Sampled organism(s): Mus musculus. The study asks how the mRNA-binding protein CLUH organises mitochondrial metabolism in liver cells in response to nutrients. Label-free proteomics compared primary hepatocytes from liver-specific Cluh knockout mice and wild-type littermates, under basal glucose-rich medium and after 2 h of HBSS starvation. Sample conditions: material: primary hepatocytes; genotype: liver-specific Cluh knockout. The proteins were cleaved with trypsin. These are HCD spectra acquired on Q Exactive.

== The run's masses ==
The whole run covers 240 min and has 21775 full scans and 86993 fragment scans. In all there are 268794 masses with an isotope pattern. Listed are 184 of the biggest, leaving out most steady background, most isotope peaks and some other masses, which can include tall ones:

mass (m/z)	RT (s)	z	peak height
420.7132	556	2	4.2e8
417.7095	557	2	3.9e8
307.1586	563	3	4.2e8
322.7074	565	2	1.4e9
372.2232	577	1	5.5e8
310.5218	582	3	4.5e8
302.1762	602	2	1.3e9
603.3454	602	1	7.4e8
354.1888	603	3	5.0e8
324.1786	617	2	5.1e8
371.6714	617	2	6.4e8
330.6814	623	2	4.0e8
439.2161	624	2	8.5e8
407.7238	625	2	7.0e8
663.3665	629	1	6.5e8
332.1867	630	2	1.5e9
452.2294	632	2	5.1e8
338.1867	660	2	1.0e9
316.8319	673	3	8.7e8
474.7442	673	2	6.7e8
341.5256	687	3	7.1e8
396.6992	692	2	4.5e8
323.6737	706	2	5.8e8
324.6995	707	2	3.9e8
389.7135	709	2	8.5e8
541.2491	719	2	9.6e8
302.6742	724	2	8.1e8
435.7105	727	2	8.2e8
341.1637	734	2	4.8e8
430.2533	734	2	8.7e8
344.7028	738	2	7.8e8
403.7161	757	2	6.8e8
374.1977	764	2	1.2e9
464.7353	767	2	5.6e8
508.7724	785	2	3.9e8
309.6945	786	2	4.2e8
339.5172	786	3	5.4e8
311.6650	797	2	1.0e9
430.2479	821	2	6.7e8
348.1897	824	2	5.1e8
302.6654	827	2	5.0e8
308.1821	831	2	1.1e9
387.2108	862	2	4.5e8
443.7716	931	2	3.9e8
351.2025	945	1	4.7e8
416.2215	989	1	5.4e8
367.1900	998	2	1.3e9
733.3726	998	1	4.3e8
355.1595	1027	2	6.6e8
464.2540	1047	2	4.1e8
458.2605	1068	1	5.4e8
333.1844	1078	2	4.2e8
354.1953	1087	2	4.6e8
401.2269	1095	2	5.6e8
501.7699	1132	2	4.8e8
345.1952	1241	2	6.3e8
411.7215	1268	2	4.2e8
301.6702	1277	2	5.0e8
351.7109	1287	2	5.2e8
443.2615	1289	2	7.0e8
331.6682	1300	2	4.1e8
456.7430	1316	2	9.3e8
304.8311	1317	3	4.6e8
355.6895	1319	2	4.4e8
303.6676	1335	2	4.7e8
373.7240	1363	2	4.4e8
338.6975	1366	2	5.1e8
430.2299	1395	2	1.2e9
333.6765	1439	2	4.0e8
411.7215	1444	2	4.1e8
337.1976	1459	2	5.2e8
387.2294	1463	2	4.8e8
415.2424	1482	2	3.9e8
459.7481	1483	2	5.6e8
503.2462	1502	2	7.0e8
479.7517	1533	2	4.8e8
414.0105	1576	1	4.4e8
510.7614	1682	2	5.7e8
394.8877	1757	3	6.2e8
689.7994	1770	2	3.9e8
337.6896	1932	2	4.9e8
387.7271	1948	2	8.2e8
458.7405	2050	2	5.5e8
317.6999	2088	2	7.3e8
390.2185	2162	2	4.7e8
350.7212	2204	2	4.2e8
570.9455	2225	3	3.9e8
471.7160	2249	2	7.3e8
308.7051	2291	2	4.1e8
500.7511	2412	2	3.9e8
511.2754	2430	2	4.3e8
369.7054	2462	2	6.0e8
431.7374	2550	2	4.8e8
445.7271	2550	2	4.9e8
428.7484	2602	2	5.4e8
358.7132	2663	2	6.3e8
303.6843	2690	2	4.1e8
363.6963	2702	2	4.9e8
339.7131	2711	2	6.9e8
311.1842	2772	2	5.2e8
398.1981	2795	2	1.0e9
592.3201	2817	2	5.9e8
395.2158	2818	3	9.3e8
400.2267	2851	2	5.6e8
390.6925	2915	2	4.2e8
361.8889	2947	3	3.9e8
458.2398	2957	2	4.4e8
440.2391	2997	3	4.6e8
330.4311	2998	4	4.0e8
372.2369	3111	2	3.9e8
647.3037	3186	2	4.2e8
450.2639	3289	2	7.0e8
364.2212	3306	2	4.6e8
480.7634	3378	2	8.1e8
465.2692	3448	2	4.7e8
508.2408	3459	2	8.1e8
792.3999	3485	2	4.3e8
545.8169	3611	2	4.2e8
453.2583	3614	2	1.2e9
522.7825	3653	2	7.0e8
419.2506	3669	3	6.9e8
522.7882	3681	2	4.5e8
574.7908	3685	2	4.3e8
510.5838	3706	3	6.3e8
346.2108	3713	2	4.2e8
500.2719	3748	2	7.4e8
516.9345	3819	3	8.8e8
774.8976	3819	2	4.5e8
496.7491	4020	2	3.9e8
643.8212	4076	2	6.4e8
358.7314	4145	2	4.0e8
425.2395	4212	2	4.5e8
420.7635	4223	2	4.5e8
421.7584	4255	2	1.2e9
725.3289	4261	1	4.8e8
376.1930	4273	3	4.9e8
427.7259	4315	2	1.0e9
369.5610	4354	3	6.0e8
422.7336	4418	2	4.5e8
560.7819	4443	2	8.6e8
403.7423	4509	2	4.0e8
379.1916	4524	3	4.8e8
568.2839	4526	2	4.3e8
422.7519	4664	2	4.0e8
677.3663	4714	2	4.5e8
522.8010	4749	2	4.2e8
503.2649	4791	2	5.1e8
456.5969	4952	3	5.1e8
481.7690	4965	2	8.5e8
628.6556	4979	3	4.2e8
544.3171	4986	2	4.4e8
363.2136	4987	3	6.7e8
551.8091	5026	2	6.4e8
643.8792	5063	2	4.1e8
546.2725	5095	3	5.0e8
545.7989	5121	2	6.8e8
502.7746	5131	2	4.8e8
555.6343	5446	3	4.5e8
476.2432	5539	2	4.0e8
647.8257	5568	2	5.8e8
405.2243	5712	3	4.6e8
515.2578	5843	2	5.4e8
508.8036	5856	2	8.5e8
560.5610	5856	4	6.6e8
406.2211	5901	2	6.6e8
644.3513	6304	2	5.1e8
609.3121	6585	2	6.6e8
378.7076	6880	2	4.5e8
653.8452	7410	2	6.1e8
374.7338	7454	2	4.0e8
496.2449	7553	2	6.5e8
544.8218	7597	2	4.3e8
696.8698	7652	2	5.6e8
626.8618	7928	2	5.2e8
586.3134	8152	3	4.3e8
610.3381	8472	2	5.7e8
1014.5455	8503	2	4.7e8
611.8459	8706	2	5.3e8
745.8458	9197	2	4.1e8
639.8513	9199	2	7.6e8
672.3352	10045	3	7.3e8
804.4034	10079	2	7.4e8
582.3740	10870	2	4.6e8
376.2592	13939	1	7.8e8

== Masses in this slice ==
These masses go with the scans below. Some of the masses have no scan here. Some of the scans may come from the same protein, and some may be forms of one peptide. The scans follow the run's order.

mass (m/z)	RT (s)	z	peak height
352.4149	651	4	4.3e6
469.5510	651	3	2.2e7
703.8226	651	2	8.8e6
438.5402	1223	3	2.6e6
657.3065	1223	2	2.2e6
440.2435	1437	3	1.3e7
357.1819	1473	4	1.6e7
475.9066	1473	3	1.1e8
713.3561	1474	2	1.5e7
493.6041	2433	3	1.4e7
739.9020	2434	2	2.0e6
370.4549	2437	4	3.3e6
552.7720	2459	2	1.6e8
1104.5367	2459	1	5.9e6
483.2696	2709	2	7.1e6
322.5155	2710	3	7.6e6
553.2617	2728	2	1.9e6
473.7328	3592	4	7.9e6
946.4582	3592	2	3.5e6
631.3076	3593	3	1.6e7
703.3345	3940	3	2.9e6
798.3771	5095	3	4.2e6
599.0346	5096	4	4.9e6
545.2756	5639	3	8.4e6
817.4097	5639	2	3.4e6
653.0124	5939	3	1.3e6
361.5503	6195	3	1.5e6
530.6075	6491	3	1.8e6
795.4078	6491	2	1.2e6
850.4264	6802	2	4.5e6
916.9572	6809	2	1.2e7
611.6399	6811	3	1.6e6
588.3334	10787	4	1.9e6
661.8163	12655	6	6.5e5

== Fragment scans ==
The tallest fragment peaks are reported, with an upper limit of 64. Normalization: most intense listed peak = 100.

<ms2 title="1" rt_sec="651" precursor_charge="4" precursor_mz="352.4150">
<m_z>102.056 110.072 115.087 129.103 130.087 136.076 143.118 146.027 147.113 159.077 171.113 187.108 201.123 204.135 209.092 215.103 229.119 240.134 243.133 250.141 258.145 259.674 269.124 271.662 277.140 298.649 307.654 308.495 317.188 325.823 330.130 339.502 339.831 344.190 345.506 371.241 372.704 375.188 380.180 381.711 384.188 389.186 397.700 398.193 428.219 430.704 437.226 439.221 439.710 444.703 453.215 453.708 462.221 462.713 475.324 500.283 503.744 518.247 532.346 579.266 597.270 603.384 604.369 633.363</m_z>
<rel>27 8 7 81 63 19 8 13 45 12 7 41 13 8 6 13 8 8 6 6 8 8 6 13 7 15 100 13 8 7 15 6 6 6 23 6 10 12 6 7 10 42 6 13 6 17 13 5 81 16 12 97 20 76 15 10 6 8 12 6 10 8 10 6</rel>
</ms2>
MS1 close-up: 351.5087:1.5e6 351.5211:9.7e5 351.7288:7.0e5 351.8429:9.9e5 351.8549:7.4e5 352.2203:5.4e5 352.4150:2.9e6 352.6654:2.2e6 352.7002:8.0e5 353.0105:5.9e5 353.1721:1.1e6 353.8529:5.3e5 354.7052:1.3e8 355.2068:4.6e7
Top hit: DVDADEEDSRKK
Match probability: 99%
Source protein: Eukaryotic translation initiation factor 2 subunit 2 (Eif2s2, Q99L45)
What each peak is: [(147.113, "y(1)"), (259.674, "y(4)++"), (633.363, "y(5)"), (317.188, "y(5)++"), (381.711, "y(6)++"), (503.744, "y(8)++"), (215.103, "b(2)"), (330.130, "b(3)"), (129.103, "y(1)-H2O"), (130.087, "y(1)-NH3"), (372.704, "y(6)-H2O++"), (437.226, "y(7)-H2O++"), (187.108, "a(2)"), (102.056, "E immonium")]

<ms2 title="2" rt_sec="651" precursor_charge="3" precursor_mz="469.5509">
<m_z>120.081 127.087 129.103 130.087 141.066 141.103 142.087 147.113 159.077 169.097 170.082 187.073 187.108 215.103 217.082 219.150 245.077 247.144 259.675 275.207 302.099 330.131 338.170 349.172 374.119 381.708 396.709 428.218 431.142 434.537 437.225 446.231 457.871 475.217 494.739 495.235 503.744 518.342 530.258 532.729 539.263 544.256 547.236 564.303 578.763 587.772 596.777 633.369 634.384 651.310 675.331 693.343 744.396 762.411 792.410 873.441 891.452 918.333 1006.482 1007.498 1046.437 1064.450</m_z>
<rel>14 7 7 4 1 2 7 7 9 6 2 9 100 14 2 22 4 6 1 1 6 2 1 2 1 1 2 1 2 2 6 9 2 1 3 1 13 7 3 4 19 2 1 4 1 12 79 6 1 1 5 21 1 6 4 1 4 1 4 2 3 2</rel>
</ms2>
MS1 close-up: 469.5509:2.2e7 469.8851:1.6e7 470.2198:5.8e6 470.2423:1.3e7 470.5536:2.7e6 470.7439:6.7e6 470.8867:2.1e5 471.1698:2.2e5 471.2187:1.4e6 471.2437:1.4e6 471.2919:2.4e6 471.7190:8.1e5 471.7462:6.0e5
Same neutral mass as scan 1, at another charge and at about the same time. Recurring here: scan 1's b(2), b(3), y(1), y(4)++, y(5), y(6)++ and y(8)++.
Top hit: DVDADEEDSRKK
Match probability: 99%
Source protein: Eukaryotic translation initiation factor 2 subunit 2 (Eif2s2, Q99L45)
What each peak is: [(147.113, "y(1)"), (275.207, "y(2)"), (518.342, "y(4)"), (259.675, "y(4)++"), (633.369, "y(5)"), (762.411, "y(6)"), (381.708, "y(6)++"), (891.452, "y(7)"), (446.231, "y(7)++"), (1006.482, "y(8)"), (503.744, "y(8)++"), (539.263, "y(9)++"), (596.777, "y(10)++"), (215.103, "b(2)"), (330.131, "b(3)"), (129.103, "y(1)-H2O"), (130.087, "y(1)-NH3"), (744.396, "y(6)-H2O"), (873.441, "y(7)-H2O"), (437.225, "y(7)-H2O++"), (494.739, "y(8)-H2O++"), (495.235, "y(8)-NH3++"), (530.258, "y(9)-H2O++"), (587.772, "y(10)-H2O++"), (187.108, "a(2)"), (159.077, "internal DA-CO"), (187.073, "internal DA"), (217.082, "internal DE-CO"), (245.077, "internal DE"), (302.099, "internal DAD"), (374.119, "internal DEE"), (431.142, "internal DADE")]
Apparently also in the isolation window: FVESKSDK (2+), giving b(2) 247.144, y(3) 349.172, y(5) 564.303, y(6) 693.343, y(7) 792.410

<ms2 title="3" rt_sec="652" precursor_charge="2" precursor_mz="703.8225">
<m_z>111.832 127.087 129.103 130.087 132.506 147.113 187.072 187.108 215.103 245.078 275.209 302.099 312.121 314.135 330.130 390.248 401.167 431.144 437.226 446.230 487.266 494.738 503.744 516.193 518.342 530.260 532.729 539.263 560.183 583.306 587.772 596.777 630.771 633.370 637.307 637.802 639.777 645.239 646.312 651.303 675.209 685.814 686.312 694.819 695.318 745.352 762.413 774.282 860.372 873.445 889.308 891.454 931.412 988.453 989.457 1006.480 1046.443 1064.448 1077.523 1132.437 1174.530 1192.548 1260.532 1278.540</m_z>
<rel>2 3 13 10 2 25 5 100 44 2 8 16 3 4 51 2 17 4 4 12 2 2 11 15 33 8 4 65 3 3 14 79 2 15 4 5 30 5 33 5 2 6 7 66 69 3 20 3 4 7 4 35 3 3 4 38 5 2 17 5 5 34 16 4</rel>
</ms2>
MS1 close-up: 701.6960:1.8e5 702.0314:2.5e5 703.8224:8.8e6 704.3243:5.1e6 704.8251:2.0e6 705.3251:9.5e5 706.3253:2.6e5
Same neutral mass as scan 2, in a different charge state and at about the same time. Recurring here: that scan's y(5), y(6), y(7), y(7)++, y(8), y(8)++, y(9)++ and y(10)++.
Top hit: DVDADEEDSRKK
Match probability: 99%
Source protein: Eukaryotic translation initiation factor 2 subunit 2 (Eif2s2, Q99L45)
What each peak is: [(147.113, "y(1)"), (275.209, "y(2)"), (518.342, "y(4)"), (633.370, "y(5)"), (762.413, "y(6)"), (891.454, "y(7)"), (446.230, "y(7)++"), (1006.480, "y(8)"), (503.744, "y(8)++"), (1077.523, "y(9)"), (539.263, "y(9)++"), (1192.548, "y(10)"), (596.777, "y(10)++"), (646.312, "y(11)++"), (215.103, "b(2)"), (330.130, "b(3)"), (401.167, "b(4)"), (516.193, "b(5)"), (645.239, "b(6)"), (774.282, "b(7)"), (889.308, "b(8)"), (1132.437, "b(10)"), (1260.532, "b(11)"), (630.771, "b(11)++"), (129.103, "y(1)-H2O"), (130.087, "y(1)-NH3"), (873.445, "y(7)-H2O"), (437.226, "y(7)-H2O++"), (989.457, "y(8)-NH3"), (494.738, "y(8)-H2O++"), (530.260, "y(9)-H2O++"), (1174.530, "y(10)-H2O"), (587.772, "y(10)-H2O++"), (637.307, "y(11)-H2O++"), (637.802, "y(11)-NH3++"), (312.121, "b(3)-H2O"), (187.108, "a(2)"), (694.819, "p-H2O++"), (695.318, "p-NH3++"), (187.072, "internal DA"), (245.078, "internal DE"), (302.099, "internal DAD"), (431.144, "internal DADE"), (487.266, "internal DSRK")]

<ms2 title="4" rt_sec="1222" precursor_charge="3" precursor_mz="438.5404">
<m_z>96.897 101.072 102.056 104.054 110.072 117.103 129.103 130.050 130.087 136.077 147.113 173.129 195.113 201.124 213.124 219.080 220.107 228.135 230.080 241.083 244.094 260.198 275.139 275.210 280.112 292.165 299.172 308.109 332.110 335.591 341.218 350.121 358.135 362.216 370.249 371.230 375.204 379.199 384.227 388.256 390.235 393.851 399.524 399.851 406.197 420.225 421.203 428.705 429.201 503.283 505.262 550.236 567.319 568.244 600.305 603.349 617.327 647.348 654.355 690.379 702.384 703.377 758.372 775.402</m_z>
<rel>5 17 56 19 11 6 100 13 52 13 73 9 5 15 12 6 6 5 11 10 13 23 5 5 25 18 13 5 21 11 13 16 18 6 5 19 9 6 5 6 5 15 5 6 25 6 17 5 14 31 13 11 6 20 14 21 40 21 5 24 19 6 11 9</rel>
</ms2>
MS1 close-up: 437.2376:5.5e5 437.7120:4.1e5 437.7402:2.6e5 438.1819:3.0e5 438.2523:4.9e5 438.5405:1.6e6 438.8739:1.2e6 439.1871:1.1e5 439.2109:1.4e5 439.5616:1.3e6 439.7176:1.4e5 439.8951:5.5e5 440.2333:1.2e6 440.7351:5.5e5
Top hit: KYM[Oxidation]EENDQLK
Match probability: 99%
Source protein: B-cell receptor-associated protein 31 (Bcap31, Q61335)
What each peak is: [(147.113, "y(1)"), (260.198, "y(2)"), (388.256, "y(3)"), (503.283, "y(4)"), (617.327, "y(5)"), (292.165, "b(2)"), (220.107, "b(3)++"), (568.244, "b(4)"), (129.103, "y(1)-H2O"), (130.087, "y(1)-NH3"), (371.230, "y(3)-NH3"), (600.305, "y(5)-NH3"), (429.201, "y(7)-H2O++"), (275.139, "b(2)-NH3"), (375.204, "b(3)-CH4SO"), (550.236, "b(4)-H2O"), (358.135, "internal NDQ"), (101.072, "Q immonium"), (102.056, "E immonium"), (104.054, "M immonium"), (136.077, "Y immonium")]

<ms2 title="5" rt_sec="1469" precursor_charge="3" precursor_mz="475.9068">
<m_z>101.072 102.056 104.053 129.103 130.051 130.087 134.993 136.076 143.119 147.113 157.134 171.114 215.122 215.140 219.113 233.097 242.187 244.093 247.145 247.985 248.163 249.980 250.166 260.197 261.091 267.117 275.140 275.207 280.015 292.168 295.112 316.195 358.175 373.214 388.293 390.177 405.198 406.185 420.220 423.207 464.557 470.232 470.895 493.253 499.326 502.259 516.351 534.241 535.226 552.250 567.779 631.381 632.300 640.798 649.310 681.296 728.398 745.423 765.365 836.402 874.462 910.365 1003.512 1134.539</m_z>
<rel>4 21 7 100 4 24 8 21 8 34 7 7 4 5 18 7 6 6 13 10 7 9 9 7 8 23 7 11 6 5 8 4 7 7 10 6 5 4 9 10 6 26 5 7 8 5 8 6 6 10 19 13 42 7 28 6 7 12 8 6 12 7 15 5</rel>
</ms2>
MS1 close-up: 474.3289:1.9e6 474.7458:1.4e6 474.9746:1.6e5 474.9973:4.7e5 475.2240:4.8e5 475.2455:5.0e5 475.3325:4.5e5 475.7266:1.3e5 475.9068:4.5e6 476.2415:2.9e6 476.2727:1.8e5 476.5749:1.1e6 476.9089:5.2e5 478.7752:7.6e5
Top hit: KYMEENDQLKK
Match probability: 99%
Source protein: B-cell receptor-associated protein 31 (Bcap31, Q61335)
What each peak is: [(147.113, "y(1)"), (275.207, "y(2)"), (388.293, "y(3)"), (516.351, "y(4)"), (631.381, "y(5)"), (316.195, "y(5)++"), (745.423, "y(6)"), (373.214, "y(6)++"), (874.462, "y(7)"), (1003.512, "y(8)"), (502.259, "y(8)++"), (1134.539, "y(9)"), (567.779, "y(9)++"), (649.310, "y(10)++"), (292.168, "b(2)"), (423.207, "b(3)"), (552.250, "b(4)"), (681.296, "b(5)"), (910.365, "b(7)"), (129.103, "y(1)-H2O"), (130.087, "y(1)-NH3"), (499.326, "y(4)-NH3"), (250.166, "y(4)-NH3++"), (728.398, "y(6)-NH3"), (493.253, "y(8)-H2O++"), (640.798, "y(10)-NH3++"), (275.140, "b(2)-NH3"), (405.198, "b(3)-H2O"), (406.185, "b(3)-NH3"), (534.241, "b(4)-H2O"), (535.226, "b(4)-NH3"), (470.232, "p-NH3+++"), (233.097, "internal ME-CO"), (242.187, "internal LK"), (244.093, "internal EN"), (261.091, "internal ME"), (267.117, "internal YM-CO"), (295.112, "internal YM"), (101.072, "Q immonium"), (102.056, "E immonium"), (104.053, "M immonium"), (136.076, "Y immonium")]

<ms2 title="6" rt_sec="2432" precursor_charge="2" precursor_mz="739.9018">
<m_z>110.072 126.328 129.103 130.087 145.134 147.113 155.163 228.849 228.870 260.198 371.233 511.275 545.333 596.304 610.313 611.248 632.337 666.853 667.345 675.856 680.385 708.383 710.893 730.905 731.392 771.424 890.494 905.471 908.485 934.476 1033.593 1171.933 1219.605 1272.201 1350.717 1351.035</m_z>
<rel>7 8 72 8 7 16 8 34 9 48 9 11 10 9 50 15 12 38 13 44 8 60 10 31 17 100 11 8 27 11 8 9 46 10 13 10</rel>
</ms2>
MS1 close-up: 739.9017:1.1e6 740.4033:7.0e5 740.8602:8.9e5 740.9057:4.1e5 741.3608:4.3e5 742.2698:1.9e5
Top hit: KSGAQVHPEGVELK
Match probability: 99%
Source protein: Guanine nucleotide-exchange factor SEC12 (Preb, Q9WUQ2)
What each peak is: [(147.113, "y(1)"), (260.198, "y(2)"), (545.333, "y(5)"), (771.424, "y(7)"), (908.485, "y(8)"), (632.337, "y(12)++"), (1350.717, "y(13)"), (675.856, "y(13)++"), (708.383, "b(7)"), (934.476, "b(9)"), (1219.605, "b(12)"), (610.313, "b(12)++"), (666.853, "b(13)++"), (129.103, "y(1)-H2O"), (130.087, "y(1)-NH3"), (371.233, "y(3)-H2O"), (667.345, "y(13)-NH3++"), (680.385, "a(7)"), (730.905, "p-H2O++"), (731.392, "p-NH3++"), (110.072, "H immonium")]

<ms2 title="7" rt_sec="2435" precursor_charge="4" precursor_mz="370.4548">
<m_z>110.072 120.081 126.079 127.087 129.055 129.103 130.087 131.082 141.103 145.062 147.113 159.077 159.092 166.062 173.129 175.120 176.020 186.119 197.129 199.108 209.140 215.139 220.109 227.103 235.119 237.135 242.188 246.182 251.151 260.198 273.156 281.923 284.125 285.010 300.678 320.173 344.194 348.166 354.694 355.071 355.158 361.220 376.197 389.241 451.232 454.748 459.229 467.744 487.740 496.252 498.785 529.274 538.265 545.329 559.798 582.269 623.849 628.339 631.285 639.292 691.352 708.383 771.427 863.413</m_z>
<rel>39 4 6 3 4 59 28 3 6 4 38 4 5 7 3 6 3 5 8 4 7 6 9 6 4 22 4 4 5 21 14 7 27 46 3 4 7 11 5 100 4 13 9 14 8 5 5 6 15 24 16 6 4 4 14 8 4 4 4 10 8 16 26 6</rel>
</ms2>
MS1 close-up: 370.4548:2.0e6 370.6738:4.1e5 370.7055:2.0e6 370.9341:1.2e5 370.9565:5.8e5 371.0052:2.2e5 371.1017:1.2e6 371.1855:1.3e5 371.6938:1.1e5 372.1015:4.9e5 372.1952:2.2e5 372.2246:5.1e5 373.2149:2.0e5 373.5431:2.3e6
Same neutral mass as scan 6, at another charge and at about the same time. Recurring here: scan 6's b(7), y(1), y(2), y(5) and y(7).
Top hit: KSGAQVHPEGVELK
Match probability: 99%
Source protein: Guanine nucleotide-exchange factor SEC12 (Preb, Q9WUQ2)
What each peak is: [(147.113, "y(1)"), (260.198, "y(2)"), (389.241, "y(3)"), (545.329, "y(5)"), (771.427, "y(7)"), (454.748, "y(8)++"), (273.156, "b(3)"), (344.194, "b(4)"), (708.383, "b(7)"), (354.694, "b(7)++"), (467.744, "b(9)++"), (496.252, "b(10)++"), (129.103, "y(1)-H2O"), (130.087, "y(1)-NH3"), (242.188, "y(2)-H2O"), (186.119, "y(3)-H2O++"), (559.798, "y(10)-NH3++"), (199.108, "b(2)-NH3"), (691.352, "b(7)-NH3"), (459.229, "b(9)-NH3++"), (487.740, "b(10)-NH3++"), (284.125, "internal PEG"), (110.072, "H immonium")]

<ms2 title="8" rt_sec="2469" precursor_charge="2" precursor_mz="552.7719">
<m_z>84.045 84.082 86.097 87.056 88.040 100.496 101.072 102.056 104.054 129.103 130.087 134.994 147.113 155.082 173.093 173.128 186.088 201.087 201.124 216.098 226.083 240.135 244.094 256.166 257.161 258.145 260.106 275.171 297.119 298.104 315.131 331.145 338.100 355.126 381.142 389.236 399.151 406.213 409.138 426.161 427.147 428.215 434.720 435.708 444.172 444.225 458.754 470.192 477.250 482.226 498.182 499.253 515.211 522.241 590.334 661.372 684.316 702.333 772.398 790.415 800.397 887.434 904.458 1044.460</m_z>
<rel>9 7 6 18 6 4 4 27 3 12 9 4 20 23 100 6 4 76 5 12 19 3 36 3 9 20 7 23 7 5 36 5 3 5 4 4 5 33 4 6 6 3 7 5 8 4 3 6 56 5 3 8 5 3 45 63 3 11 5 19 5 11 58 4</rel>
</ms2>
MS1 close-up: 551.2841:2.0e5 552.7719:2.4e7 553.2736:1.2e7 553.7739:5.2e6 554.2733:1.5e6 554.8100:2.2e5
Top hit: AENEALAMQK
Match probability: 99%
Source protein: B-cell receptor-associated protein 31 (Bcap31, Q61335)
What each peak is: [(147.113, "y(1)"), (275.171, "y(2)"), (406.213, "y(3)"), (477.250, "y(4)"), (590.334, "y(5)"), (661.372, "y(6)"), (790.415, "y(7)"), (904.458, "y(8)"), (201.087, "b(2)"), (315.131, "b(3)"), (444.172, "b(4)"), (515.211, "b(5)"), (129.103, "y(1)-H2O"), (130.087, "y(1)-NH3"), (257.161, "y(2)-H2O"), (258.145, "y(2)-NH3"), (772.398, "y(7)-H2O"), (887.434, "y(8)-NH3"), (297.119, "b(3)-H2O"), (298.104, "b(3)-NH3"), (426.161, "b(4)-H2O"), (427.147, "b(4)-NH3"), (498.182, "b(5)-NH3"), (173.093, "a(2)"), (216.098, "internal EN-CO"), (226.083, "internal EN-H2O"), (244.094, "internal EN"), (256.166, "internal ALA"), (260.106, "internal MQ"), (331.145, "internal AMQ"), (428.215, "internal NEAL"), (444.225, "internal LAMQ"), (84.045, "E-H2O immonium"), (84.082, "K-NH3 immonium"), (86.097, "L/I immonium"), (87.056, "N immonium"), (101.072, "Q immonium"), (102.056, "E immonium"), (104.054, "M immonium")]

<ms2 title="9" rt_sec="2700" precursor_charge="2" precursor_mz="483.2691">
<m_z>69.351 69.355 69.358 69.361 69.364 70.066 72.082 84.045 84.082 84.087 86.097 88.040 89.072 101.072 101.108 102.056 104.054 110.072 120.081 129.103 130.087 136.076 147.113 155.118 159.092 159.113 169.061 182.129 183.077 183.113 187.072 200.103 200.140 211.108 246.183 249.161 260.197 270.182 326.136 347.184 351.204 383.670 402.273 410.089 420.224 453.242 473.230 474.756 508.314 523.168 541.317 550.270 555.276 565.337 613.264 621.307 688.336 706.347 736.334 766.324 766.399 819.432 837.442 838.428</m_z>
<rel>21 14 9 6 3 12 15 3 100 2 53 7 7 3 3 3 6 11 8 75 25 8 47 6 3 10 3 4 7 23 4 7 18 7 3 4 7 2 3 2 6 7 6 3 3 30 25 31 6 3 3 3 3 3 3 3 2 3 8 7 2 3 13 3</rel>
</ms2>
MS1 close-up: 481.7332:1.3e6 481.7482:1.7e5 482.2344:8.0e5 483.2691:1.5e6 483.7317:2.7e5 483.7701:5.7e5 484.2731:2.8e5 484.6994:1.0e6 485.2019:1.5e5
Top hit: KAEEFTLK
Match probability: 98%
Source protein: Ubiquitin/ISG15-conjugating enzyme E2 L6 (Ube2l6, Q9QZU9)
What each peak is: [(147.113, "y(1)"), (260.197, "y(2)"), (508.314, "y(4)"), (766.399, "y(6)"), (837.442, "y(7)"), (200.140, "b(2)"), (706.347, "b(6)"), (819.432, "b(7)"), (129.103, "y(1)-H2O"), (130.087, "y(1)-NH3"), (182.129, "b(2)-H2O"), (183.113, "b(2)-NH3"), (688.336, "b(6)-H2O"), (101.108, "a(1)"), (474.756, "p-NH3++"), (84.045, "E-H2O immonium"), (84.082, "K-NH3 immonium"), (86.097, "L/I immonium"), (102.056, "E immonium"), (120.081, "F immonium")]

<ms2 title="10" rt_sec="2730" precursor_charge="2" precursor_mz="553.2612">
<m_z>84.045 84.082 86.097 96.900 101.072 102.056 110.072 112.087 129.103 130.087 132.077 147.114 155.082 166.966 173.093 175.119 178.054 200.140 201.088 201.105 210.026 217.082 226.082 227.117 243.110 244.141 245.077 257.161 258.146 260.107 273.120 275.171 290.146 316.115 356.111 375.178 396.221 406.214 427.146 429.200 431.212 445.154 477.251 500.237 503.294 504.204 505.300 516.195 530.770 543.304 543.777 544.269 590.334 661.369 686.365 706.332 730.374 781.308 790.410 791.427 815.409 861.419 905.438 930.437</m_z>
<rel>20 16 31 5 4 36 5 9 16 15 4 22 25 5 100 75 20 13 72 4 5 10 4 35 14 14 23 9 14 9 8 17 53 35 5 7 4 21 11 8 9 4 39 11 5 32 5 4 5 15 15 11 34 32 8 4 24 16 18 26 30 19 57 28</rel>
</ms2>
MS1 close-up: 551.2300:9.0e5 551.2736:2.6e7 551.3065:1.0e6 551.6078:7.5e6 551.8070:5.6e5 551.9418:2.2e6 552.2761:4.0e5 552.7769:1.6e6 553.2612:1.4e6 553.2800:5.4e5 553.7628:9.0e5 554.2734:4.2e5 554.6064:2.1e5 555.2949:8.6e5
Against scan 8, the neutral mass is about 0.98 Da heavier. The peaks in common include scan 8's b(2), y(1), y(2), y(3), y(4), y(5), y(6) and y(7). Moved by the same mass: scan 8's b(3) to 316.115, b(4) to 445.154, b(5) to 516.195, y(8) to 905.438.
Top hit: AEN[Deamidated]EALAMQK
Match probability: 90%
Source protein: B-cell receptor-associated protein 31 (Bcap31, Q61335)
What each peak is: [(147.114, "y(1)"), (275.171, "y(2)"), (406.214, "y(3)"), (477.251, "y(4)"), (590.334, "y(5)"), (661.369, "y(6)"), (790.410, "y(7)"), (905.438, "y(8)"), (201.088, "b(2)"), (316.115, "b(3)"), (445.154, "b(4)"), (516.195, "b(5)"), (129.103, "y(1)-H2O"), (130.087, "y(1)-NH3"), (257.161, "y(2)-H2O"), (258.146, "y(2)-NH3"), (427.146, "b(4)-H2O"), (173.093, "a(2)"), (217.082, "internal EN[Deamidated]-CO"), (245.077, "internal EN[Deamidated]"), (260.107, "internal MQ"), (429.200, "internal N[Deamidated]EAL"), (84.045, "E-H2O immonium"), (84.082, "K-NH3 immonium"), (86.097, "L/I immonium"), (101.072, "Q immonium"), (102.056, "E immonium")]

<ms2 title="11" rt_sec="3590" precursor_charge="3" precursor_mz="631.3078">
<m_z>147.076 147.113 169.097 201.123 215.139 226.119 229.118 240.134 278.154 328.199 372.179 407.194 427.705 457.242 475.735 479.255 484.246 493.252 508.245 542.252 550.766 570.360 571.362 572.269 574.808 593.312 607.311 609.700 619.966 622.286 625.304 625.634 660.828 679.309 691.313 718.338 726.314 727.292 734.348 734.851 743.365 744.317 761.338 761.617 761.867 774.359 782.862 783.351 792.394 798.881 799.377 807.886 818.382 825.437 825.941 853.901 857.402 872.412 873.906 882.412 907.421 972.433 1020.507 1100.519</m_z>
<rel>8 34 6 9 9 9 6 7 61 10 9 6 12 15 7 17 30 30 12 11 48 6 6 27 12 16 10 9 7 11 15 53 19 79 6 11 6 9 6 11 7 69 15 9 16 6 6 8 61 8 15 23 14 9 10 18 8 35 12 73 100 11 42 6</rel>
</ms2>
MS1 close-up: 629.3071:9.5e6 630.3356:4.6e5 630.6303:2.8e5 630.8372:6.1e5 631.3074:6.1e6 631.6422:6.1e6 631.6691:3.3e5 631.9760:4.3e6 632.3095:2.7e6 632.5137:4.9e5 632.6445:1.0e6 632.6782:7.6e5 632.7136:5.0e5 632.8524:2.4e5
Top hit: KGAAEDGDKLDIGNTEMK
Match probability: 99%
Source protein: B-cell receptor-associated protein 31 (Bcap31, Q61335)
What each peak is: [(147.113, "y(1)"), (278.154, "y(2)"), (407.194, "y(3)"), (508.245, "y(4)"), (622.286, "y(5)"), (679.309, "y(6)"), (792.394, "y(7)"), (907.421, "y(8)"), (1020.507, "y(9)"), (574.808, "y(10)++"), (660.828, "y(12)++"), (718.338, "y(13)++"), (782.862, "y(14)++"), (818.382, "y(15)++"), (853.901, "y(16)++"), (882.412, "y(17)++"), (328.199, "b(4)"), (457.242, "b(5)"), (572.269, "b(6)"), (744.317, "b(8)"), (872.412, "b(9)"), (493.252, "b(10)++"), (1100.519, "b(11)"), (550.766, "b(11)++"), (607.311, "b(12)++"), (743.365, "b(15)++"), (807.886, "b(16)++"), (873.906, "y(17)-NH3++"), (169.097, "b(2)-NH3"), (240.134, "b(3)-NH3"), (727.292, "b(8)-NH3"), (427.705, "b(9)-H2O++"), (484.246, "b(10)-H2O++"), (542.252, "b(11)-NH3++"), (734.851, "b(15)-NH3++"), (798.881, "b(16)-H2O++"), (799.377, "b(16)-NH3++"), (625.304, "p-H2O+++"), (625.634, "p-NH3+++"), (201.123, "internal LD-CO"), (229.118, "internal LD")]

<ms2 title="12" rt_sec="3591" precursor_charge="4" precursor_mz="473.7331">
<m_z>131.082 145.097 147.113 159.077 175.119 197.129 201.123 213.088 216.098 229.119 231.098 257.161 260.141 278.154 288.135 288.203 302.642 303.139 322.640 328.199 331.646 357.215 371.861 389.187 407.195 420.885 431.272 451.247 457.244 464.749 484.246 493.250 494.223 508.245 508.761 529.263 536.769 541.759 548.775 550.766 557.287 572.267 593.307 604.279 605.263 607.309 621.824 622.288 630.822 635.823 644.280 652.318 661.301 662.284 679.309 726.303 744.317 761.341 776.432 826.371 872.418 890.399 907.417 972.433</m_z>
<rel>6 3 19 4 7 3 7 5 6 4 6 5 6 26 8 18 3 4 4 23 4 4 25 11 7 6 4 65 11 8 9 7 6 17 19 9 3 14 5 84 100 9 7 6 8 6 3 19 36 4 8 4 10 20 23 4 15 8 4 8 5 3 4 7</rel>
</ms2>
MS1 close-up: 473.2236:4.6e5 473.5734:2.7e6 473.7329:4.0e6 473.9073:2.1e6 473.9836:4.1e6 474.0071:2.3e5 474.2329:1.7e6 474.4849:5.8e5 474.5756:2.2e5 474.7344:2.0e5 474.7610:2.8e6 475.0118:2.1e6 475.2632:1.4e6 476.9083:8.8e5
The same neutral mass as scan 11, at another charge and at about the same time. The peaks in common include that scan's b(12)++, y(1), y(2), y(3), y(4), y(5), y(6) and y(8).
Top hit: KGAAEDGDKLDIGNTEMK
Match probability: 99%
Source protein: B-cell receptor-associated protein 31 (Bcap31, Q61335)
What each peak is: [(147.113, "y(1)"), (278.154, "y(2)"), (407.195, "y(3)"), (508.245, "y(4)"), (622.288, "y(5)"), (679.309, "y(6)"), (907.417, "y(8)"), (257.161, "b(3)"), (328.199, "b(4)"), (457.244, "b(5)"), (572.267, "b(6)"), (744.317, "b(8)"), (872.418, "b(9)"), (493.250, "b(10)++"), (550.766, "b(11)++"), (607.309, "b(12)++"), (635.823, "b(13)++"), (260.141, "y(2)-H2O"), (389.187, "y(3)-H2O"), (604.279, "y(5)-H2O"), (605.263, "y(5)-NH3"), (302.642, "y(5)-H2O++"), (303.139, "y(5)-NH3++"), (661.301, "y(6)-H2O"), (662.284, "y(6)-NH3"), (331.646, "y(6)-NH3++"), (890.399, "y(8)-NH3"), (652.318, "y(12)-NH3++"), (726.303, "b(8)-H2O"), (484.246, "b(10)-H2O++"), (541.759, "b(11)-H2O++"), (201.123, "internal LD-CO"), (213.088, "internal TE-H2O"), (216.098, "internal NT"), (229.119, "internal LD"), (231.098, "internal TE"), (357.215, "internal DKL")]

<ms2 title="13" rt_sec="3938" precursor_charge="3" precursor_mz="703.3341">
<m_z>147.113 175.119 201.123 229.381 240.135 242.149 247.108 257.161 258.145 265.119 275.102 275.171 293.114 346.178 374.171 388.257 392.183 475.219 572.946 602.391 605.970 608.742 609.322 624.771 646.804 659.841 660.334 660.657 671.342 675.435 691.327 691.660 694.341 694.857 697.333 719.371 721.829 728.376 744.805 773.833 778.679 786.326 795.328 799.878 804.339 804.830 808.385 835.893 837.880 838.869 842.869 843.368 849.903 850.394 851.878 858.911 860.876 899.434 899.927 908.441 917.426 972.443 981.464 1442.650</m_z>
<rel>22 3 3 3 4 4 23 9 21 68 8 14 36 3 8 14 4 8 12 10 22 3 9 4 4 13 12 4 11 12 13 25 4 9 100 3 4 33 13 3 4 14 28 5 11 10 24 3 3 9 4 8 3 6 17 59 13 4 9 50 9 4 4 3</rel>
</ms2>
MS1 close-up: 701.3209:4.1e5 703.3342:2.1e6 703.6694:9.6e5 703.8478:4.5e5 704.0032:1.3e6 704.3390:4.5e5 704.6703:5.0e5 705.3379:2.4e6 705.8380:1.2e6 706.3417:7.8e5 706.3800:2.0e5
Top hit: EYVTC[Carbamidomethyl]HTC[Carbamidomethyl]RSPDTILQK
Match probability: 99%
Source protein: Eukaryotic translation initiation factor 2 subunit 2 (Eif2s2, Q99L45)
What each peak is: [(147.113, "y(1)"), (275.171, "y(2)"), (388.257, "y(3)"), (602.391, "y(5)"), (609.322, "y(10)++"), (659.841, "y(11)++"), (728.376, "y(12)++"), (808.385, "y(13)++"), (858.911, "y(14)++"), (572.946, "y(14)+++"), (908.441, "y(15)++"), (605.970, "y(15)+++"), (293.114, "b(2)"), (392.183, "b(3)"), (804.339, "b(13)++"), (860.876, "b(14)++"), (917.426, "b(15)++"), (981.464, "b(16)++"), (257.161, "y(2)-H2O"), (258.145, "y(2)-NH3"), (719.371, "y(12)-H2O++"), (799.878, "y(13)-NH3++"), (849.903, "y(14)-H2O++"), (850.394, "y(14)-NH3++"), (899.434, "y(15)-H2O++"), (899.927, "y(15)-NH3++"), (275.102, "b(2)-H2O"), (374.171, "b(3)-H2O"), (475.219, "b(4)-H2O"), (744.805, "b(12)-H2O++"), (795.328, "b(13)-H2O++"), (851.878, "b(14)-H2O++"), (972.443, "b(16)-H2O++"), (265.119, "a(2)"), (697.333, "p-H2O+++"), (201.123, "internal VT"), (242.149, "internal LQ")]

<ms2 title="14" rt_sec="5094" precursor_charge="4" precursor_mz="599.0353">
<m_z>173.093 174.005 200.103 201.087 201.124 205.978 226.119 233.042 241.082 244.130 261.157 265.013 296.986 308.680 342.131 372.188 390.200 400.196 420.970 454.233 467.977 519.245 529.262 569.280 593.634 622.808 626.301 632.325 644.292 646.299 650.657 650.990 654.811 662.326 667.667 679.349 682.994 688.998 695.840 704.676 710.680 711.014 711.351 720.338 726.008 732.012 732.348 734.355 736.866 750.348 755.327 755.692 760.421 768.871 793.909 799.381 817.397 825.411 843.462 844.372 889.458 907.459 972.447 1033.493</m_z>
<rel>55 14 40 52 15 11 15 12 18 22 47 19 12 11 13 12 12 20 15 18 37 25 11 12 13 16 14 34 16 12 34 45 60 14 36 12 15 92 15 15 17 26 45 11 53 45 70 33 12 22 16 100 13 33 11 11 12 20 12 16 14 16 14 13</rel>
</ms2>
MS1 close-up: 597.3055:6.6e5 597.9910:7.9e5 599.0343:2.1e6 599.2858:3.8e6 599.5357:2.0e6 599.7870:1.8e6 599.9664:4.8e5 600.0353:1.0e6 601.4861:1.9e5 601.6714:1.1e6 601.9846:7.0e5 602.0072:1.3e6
Top hit: GAAEDGDKLDIGNTEM[Oxidation]KLEENK
Match probability: 99%
Source protein: B-cell receptor-associated protein 31 (Bcap31, Q61335)
What each peak is: [(261.157, "y(2)"), (390.200, "y(3)"), (519.245, "y(4)"), (632.325, "y(5)"), (760.421, "y(6)"), (907.459, "y(7)"), (454.233, "y(7)++"), (569.280, "y(9)++"), (626.301, "y(10)++"), (654.811, "y(11)++"), (711.351, "y(12)++"), (768.871, "y(13)++"), (825.411, "y(14)++"), (889.458, "y(15)++"), (650.657, "y(17)+++"), (688.998, "y(18)+++"), (732.012, "y(19)+++"), (755.692, "y(20)+++"), (200.103, "b(3)"), (244.130, "y(2)-NH3"), (372.188, "y(3)-H2O"), (843.462, "y(7)-CH4SO"), (622.808, "y(11)-CH4SO++"), (646.299, "y(11)-NH3++"), (679.349, "y(12)-CH4SO++"), (736.866, "y(13)-CH4SO++"), (173.093, "internal AE-CO"), (201.087, "internal AE"), (650.990, "y(17)+++ isotope"), (732.348, "y(19)+++ isotope")]

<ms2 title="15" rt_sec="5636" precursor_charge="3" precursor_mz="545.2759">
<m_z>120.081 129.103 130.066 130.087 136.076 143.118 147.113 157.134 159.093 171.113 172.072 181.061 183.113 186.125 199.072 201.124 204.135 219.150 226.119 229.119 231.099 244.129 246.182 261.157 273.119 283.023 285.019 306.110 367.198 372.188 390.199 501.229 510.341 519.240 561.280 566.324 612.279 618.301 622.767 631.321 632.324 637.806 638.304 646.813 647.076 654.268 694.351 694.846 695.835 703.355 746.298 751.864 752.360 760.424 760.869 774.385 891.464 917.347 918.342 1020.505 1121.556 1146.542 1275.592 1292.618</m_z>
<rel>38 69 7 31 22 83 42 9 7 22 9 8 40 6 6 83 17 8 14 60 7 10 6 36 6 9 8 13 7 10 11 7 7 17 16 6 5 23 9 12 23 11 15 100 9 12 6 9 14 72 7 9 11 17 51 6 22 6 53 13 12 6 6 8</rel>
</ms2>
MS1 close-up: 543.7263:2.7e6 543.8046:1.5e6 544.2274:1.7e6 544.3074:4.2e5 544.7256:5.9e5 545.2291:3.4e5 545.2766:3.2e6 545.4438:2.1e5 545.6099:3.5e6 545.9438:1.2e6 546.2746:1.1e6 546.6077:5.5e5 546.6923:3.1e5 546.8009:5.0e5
Compared with scan 14, the neutral mass is about 759.31 Da lighter. Shared peaks include that scan's y(2), y(3), y(4), y(5) and y(6).
Top hit: LDIGNTEMKLEENK
Match probability: 99%
Source protein: B-cell receptor-associated protein 31 (Bcap31, Q61335)
What each peak is: [(147.113, "y(1)"), (261.157, "y(2)"), (390.199, "y(3)"), (519.240, "y(4)"), (632.324, "y(5)"), (760.424, "y(6)"), (891.464, "y(7)"), (1020.505, "y(8)"), (1121.556, "y(9)"), (561.280, "y(9)++"), (618.301, "y(10)++"), (1292.618, "y(11)"), (646.813, "y(11)++"), (703.355, "y(12)++"), (760.869, "y(13)++"), (229.119, "b(2)"), (129.103, "y(1)-H2O"), (130.087, "y(1)-NH3"), (244.129, "y(2)-NH3"), (372.188, "y(3)-H2O"), (501.229, "y(4)-H2O"), (1275.592, "y(11)-NH3"), (637.806, "y(11)-H2O++"), (638.304, "y(11)-NH3++"), (694.351, "y(12)-H2O++"), (694.846, "y(12)-NH3++"), (751.864, "y(13)-H2O++"), (752.360, "y(13)-NH3++"), (201.124, "a(2)"), (143.118, "internal IG-CO"), (171.113, "internal IG"), (172.072, "internal GN"), (231.099, "internal TE"), (273.119, "internal GNT")]

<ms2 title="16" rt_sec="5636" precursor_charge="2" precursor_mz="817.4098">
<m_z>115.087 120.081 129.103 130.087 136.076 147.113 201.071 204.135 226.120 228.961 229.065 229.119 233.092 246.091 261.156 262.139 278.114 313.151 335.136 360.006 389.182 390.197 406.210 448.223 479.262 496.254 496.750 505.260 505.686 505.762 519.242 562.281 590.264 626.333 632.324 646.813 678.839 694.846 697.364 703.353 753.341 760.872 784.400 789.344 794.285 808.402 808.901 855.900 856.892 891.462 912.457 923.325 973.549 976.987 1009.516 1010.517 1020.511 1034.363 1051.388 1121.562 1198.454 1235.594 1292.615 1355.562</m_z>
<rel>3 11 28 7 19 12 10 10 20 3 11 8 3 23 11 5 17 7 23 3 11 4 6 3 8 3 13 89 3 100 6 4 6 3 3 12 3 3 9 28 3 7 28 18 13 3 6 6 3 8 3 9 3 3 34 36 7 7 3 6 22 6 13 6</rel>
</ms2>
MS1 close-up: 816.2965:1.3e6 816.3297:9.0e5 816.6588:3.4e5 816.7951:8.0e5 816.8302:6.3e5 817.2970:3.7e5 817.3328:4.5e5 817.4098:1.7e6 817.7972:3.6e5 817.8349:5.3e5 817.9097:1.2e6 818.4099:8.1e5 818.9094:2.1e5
The same neutral mass as scan 15, in a different charge state and at about the same time. The peaks in common include that scan's y(5), y(7), y(8), y(9), y(11), y(11)++, y(12)++ and y(13)++.
Top hit: LDIGNTEMKLEENK
Match probability: 99%
Source protein: B-cell receptor-associated protein 31 (Bcap31, Q61335)
What each peak is: [(147.113, "y(1)"), (261.156, "y(2)"), (390.197, "y(3)"), (519.242, "y(4)"), (632.324, "y(5)"), (891.462, "y(7)"), (1020.511, "y(8)"), (1121.562, "y(9)"), (1235.594, "y(10)"), (1292.615, "y(11)"), (646.813, "y(11)++"), (703.353, "y(12)++"), (760.872, "y(13)++"), (229.119, "b(2)"), (129.103, "y(1)-H2O"), (130.087, "y(1)-NH3"), (694.846, "y(12)-NH3++"), (808.402, "p-H2O++"), (808.901, "p-NH3++")]

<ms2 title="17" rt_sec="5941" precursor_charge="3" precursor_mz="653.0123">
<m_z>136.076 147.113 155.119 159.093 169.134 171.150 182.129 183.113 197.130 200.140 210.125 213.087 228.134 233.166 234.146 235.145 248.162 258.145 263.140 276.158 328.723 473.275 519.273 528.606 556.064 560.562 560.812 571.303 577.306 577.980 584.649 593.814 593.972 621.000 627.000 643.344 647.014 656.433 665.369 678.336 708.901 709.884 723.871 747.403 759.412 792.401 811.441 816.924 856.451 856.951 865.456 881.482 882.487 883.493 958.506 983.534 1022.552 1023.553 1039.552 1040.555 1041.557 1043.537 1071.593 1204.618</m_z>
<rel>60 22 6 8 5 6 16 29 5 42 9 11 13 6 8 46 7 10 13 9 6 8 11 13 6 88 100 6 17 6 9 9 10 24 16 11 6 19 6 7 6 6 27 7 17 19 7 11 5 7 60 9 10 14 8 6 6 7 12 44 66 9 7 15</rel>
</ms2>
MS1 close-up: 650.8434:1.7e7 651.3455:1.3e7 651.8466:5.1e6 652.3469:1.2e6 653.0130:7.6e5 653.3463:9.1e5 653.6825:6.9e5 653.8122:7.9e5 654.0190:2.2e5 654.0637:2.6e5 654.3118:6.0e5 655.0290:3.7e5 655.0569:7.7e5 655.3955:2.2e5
Top hit: QVPDTSVQETDRILVEK
Match probability: 90%
Source protein: ER membrane protein complex subunit 4 (Emc4, Q9CZX9)
What each peak is: [(147.113, "y(1)"), (276.158, "y(2)"), (665.369, "y(11)++"), (708.901, "y(12)++"), (759.412, "y(13)++"), (816.924, "y(14)++"), (865.456, "y(15)++"), (577.306, "y(15)+++"), (228.134, "b(2)"), (258.145, "y(2)-H2O"), (856.451, "y(15)-H2O++"), (856.951, "y(15)-NH3++"), (210.125, "b(2)-H2O"), (200.140, "a(2)"), (647.014, "p-H2O+++")]

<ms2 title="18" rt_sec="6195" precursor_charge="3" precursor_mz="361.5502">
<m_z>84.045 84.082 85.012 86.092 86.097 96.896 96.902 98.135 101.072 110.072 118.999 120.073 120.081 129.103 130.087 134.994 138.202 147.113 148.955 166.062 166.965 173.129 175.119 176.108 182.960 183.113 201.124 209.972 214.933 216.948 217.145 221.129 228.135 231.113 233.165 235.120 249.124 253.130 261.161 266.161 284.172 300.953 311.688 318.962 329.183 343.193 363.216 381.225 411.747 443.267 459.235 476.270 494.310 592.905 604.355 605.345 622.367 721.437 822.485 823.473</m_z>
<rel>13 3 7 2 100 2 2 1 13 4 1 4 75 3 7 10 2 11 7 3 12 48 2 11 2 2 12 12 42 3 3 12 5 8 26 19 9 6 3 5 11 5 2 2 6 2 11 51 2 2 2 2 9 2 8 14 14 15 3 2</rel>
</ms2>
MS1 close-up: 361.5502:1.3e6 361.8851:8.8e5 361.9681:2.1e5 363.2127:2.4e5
Top hit: LFTVQIPHK
Match probability: 99%
Source protein: Guanine nucleotide-exchange factor SEC12 (Preb, Q9WUQ2)
What each peak is: [(147.113, "y(1)"), (284.172, "y(2)"), (381.225, "y(3)"), (494.310, "y(4)"), (622.367, "y(5)"), (311.688, "y(5)++"), (721.437, "y(6)"), (822.485, "y(7)"), (411.747, "y(7)++"), (261.161, "b(2)"), (129.103, "y(1)-H2O"), (130.087, "y(1)-NH3"), (266.161, "y(2)-H2O"), (363.216, "y(3)-H2O"), (605.345, "y(5)-NH3"), (443.267, "b(4)-H2O"), (233.165, "a(2)"), (173.129, "internal TV-CO"), (183.113, "internal TV-H2O"), (201.124, "internal TV"), (221.129, "internal FT-CO"), (228.135, "internal VQ"), (231.113, "internal FT-H2O"), (235.120, "internal PH"), (249.124, "internal FT"), (329.183, "internal TVQ"), (84.045, "Q-NH3 immonium"), (84.082, "K-NH3 immonium"), (86.097, "L/I immonium"), (101.072, "Q immonium"), (110.072, "H immonium"), (120.081, "F immonium")]

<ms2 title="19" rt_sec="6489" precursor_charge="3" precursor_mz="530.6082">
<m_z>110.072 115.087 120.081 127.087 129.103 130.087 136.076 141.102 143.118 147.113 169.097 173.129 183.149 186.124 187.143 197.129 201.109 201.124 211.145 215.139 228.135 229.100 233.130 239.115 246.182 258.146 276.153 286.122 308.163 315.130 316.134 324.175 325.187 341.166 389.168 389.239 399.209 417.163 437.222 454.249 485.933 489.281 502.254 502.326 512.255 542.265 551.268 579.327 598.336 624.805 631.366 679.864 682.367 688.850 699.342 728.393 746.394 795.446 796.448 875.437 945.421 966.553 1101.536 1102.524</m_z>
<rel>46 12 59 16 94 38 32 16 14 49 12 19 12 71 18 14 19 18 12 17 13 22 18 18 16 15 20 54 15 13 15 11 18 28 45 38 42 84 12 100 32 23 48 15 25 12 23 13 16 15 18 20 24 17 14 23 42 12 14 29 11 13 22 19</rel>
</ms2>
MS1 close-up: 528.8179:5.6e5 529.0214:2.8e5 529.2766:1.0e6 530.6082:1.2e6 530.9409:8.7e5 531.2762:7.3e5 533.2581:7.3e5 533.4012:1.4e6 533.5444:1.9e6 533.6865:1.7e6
Top hit: NVKFPEEDEILEK
Match probability: 99%
Source protein: Eukaryotic translation initiation factor 2 subunit 2 (Eif2s2, Q99L45)
What each peak is: [(147.113, "y(1)"), (276.153, "y(2)"), (389.239, "y(3)"), (502.326, "y(4)"), (631.366, "y(5)"), (746.394, "y(6)"), (875.437, "y(7)"), (1101.536, "y(9)"), (551.268, "y(9)++"), (624.805, "y(10)++"), (688.850, "y(11)++"), (489.281, "b(4)"), (129.103, "y(1)-H2O"), (130.087, "y(1)-NH3"), (258.146, "y(2)-H2O"), (542.265, "y(9)-H2O++"), (325.187, "b(3)-NH3"), (186.124, "a(2)"), (120.081, "F immonium")]

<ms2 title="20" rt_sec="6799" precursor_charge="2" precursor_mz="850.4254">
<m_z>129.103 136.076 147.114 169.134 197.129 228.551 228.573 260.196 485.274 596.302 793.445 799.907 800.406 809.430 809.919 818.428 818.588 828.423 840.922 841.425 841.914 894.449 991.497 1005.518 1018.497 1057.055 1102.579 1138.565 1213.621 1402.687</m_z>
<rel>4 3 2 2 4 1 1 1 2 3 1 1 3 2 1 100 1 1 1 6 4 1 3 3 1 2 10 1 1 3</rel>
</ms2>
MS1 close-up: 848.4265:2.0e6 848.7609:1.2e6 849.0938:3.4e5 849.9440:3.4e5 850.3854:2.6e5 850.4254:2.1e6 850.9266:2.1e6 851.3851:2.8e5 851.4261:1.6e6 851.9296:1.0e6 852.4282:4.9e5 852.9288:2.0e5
Top hit: no confident match

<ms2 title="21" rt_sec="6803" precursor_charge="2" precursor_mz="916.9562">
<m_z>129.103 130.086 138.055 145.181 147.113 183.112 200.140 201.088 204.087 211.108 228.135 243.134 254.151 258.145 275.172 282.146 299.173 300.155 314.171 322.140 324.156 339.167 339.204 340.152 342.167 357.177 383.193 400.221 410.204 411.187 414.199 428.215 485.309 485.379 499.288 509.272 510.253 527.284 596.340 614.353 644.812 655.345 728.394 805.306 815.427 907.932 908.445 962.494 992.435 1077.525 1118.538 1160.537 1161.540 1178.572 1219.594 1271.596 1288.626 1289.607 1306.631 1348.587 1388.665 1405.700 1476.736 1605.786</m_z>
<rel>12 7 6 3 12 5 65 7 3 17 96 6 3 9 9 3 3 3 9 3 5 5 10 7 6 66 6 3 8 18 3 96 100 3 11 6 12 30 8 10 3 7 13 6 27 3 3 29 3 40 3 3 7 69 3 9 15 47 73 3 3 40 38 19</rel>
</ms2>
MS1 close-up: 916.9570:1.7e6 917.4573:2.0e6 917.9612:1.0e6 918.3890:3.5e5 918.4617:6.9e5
Top hit: NLEAVQTDFSNEPLQK
Match probability: 99%
Source protein: Guanine nucleotide-exchange factor SEC12 (Preb, Q9WUQ2)
What each peak is: [(147.113, "y(1)"), (275.172, "y(2)"), (485.309, "y(4)"), (614.353, "y(5)"), (728.394, "y(6)"), (815.427, "y(7)"), (962.494, "y(8)"), (1077.525, "y(9)"), (1178.572, "y(10)"), (1306.631, "y(11)"), (1405.700, "y(12)"), (1476.736, "y(13)"), (1605.786, "y(14)"), (228.135, "b(2)"), (357.177, "b(3)"), (428.215, "b(4)"), (527.284, "b(5)"), (655.345, "b(6)"), (129.103, "y(1)-H2O"), (130.086, "y(1)-NH3"), (258.145, "y(2)-NH3"), (596.340, "y(5)-H2O"), (1161.540, "y(10)-NH3"), (1288.626, "y(11)-H2O"), (1289.607, "y(11)-NH3"), (644.812, "y(11)-H2O++"), (1388.665, "y(12)-NH3"), (211.108, "b(2)-NH3"), (339.167, "b(3)-H2O"), (340.152, "b(3)-NH3"), (410.204, "b(4)-H2O"), (411.187, "b(4)-NH3"), (509.272, "b(5)-H2O"), (510.253, "b(5)-NH3"), (200.140, "a(2)"), (400.221, "a(4)"), (499.288, "a(5)"), (908.445, "p-NH3++"), (201.088, "internal EA"), (243.134, "internal LE"), (282.146, "internal EAV-H2O"), (299.173, "internal AVQ"), (300.155, "internal EAV"), (314.171, "internal LEA"), (339.204, "internal PLQ")]

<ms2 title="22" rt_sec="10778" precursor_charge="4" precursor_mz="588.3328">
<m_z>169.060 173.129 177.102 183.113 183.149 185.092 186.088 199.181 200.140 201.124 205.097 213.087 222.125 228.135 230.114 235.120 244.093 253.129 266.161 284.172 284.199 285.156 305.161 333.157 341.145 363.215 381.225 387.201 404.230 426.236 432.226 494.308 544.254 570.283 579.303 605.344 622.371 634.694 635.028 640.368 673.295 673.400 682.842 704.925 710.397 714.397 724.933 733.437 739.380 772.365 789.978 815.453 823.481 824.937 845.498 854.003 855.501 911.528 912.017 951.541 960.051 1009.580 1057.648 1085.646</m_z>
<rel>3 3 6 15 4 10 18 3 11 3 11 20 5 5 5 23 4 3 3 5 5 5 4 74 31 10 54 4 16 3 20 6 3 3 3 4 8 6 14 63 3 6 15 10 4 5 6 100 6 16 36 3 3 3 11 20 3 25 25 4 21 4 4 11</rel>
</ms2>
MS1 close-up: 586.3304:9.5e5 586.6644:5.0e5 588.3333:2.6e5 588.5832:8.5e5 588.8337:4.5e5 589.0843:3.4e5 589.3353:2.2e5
Relative to scan 18, the neutral mass is about 1267.67 Da heavier. Shared peaks include scan 18's y(2), y(3), y(4) and y(5).
Top hit: FGQVPDQLGGLRLFTVQIPHK
Match probability: 99%
Source protein: Guanine nucleotide-exchange factor SEC12 (Preb, Q9WUQ2)
What each peak is: [(284.172, "y(2)"), (381.225, "y(3)"), (494.308, "y(4)"), (622.371, "y(5)"), (704.925, "y(12)++"), (733.437, "y(13)++"), (789.978, "y(14)++"), (854.003, "y(15)++"), (911.528, "y(16)++"), (960.051, "y(17)++"), (640.368, "y(17)+++"), (1009.580, "y(18)++"), (673.400, "y(18)+++"), (205.097, "b(2)"), (333.157, "b(3)"), (432.226, "b(4)"), (772.365, "b(7)"), (815.453, "b(15)++"), (266.161, "y(2)-H2O"), (363.215, "y(3)-H2O"), (605.344, "y(5)-NH3"), (951.541, "y(8)-H2O"), (724.933, "y(13)-NH3++"), (845.498, "y(15)-NH3++"), (177.102, "a(2)"), (305.161, "a(3)"), (404.230, "a(4)"), (173.129, "internal TV-CO"), (183.113, "internal TV-H2O"), (185.092, "internal PD-CO"), (186.088, "internal GQ"), (200.140, "internal QV-CO"), (201.124, "internal TV"), (213.087, "internal PD"), (228.135, "internal QV"), (235.120, "internal PH"), (244.093, "internal DQ"), (285.156, "internal GQV"), (341.145, "internal PDQ")]

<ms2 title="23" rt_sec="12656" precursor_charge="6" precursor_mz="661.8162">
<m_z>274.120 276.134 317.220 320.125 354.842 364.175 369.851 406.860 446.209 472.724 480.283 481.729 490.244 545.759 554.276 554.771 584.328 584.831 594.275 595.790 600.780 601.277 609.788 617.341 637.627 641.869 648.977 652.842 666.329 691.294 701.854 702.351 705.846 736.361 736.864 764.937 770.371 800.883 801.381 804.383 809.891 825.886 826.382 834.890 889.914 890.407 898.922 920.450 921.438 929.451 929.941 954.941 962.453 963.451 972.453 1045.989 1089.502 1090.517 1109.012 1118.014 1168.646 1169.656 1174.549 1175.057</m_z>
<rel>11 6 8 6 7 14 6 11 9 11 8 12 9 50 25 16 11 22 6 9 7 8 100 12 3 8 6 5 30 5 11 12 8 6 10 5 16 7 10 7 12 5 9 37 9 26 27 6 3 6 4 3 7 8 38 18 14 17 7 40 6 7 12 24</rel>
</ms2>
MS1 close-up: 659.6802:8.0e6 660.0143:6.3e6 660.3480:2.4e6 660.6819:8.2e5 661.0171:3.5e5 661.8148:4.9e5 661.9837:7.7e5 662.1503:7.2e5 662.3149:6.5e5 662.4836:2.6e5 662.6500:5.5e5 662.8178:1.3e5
Top hit: not identified

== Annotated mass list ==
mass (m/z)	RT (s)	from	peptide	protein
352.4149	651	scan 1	DVDADEEDSRKK	Eif2s2
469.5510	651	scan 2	DVDADEEDSRKK	Eif2s2
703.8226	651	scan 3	DVDADEEDSRKK	Eif2s2
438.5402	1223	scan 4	KYM[Oxidation]EENDQLK	Bcap31
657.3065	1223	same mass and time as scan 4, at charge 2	KYM[Oxidation]EENDQLK	Bcap31
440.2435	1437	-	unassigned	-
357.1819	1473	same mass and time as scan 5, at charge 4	KYMEENDQLKK	Bcap31
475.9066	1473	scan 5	KYMEENDQLKK	Bcap31
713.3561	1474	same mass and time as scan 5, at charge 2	KYMEENDQLKK	Bcap31
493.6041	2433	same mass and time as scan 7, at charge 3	KSGAQVHPEGVELK	Preb
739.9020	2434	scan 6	KSGAQVHPEGVELK	Preb
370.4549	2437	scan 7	KSGAQVHPEGVELK	Preb
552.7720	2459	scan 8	AENEALAMQK	Bcap31
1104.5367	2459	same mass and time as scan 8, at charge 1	AENEALAMQK	Bcap31
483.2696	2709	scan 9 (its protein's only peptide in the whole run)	KAEEFTLK	Ube2l6 (rests on one peptide)
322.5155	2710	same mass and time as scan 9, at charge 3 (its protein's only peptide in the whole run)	KAEEFTLK	Ube2l6 (rests on one peptide)
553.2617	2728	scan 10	AEN[Deamidated]EALAMQK	Bcap31
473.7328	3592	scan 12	KGAAEDGDKLDIGNTEMK	Bcap31
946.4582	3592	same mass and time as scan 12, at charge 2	KGAAEDGDKLDIGNTEMK	Bcap31
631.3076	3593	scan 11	KGAAEDGDKLDIGNTEMK	Bcap31
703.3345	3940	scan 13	EYVTC[Carbamidomethyl]HTC[Carbamidomethyl]RSPDTILQK	Eif2s2
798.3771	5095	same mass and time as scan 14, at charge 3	GAAEDGDKLDIGNTEM[Oxidation]KLEENK	Bcap31
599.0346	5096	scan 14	GAAEDGDKLDIGNTEM[Oxidation]KLEENK	Bcap31
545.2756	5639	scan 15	LDIGNTEMKLEENK	Bcap31
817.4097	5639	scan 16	LDIGNTEMKLEENK	Bcap31
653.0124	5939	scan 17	QVPDTSVQETDRILVEK	Emc4
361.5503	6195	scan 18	LFTVQIPHK	Preb
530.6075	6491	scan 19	NVKFPEEDEILEK	Eif2s2
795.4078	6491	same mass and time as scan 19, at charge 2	NVKFPEEDEILEK	Eif2s2
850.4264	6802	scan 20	unassigned	-
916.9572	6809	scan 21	NLEAVQTDFSNEPLQK	Preb
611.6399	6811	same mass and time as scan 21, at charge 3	NLEAVQTDFSNEPLQK	Preb
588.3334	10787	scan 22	FGQVPDQLGGLRLFTVQIPHK	Preb
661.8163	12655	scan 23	unassigned	-

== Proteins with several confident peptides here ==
- Scans 1, 2, 3, 13 and 19: 3 peptides of Eukaryotic translation initiation factor 2 subunit 2 (Eif2s2, Q99L45). These scans cover residues 53-64, 130-142 and 275-291 of its 331 residues.
- Scans 4, 5, 8, 10, 11, 12, 14, 15 and 16: 6 peptides of B-cell receptor-associated protein 31 (Bcap31, Q61335). These scans cover residues 149-181 and 204-213 of its 245 residues.
- Scans 6, 7, 18, 21 and 22: 4 peptides of Guanine nucleotide-exchange factor SEC12 (Preb, Q9WUQ2). These scans cover residues 127-140, 143-158 and 252-272 of its 417 residues.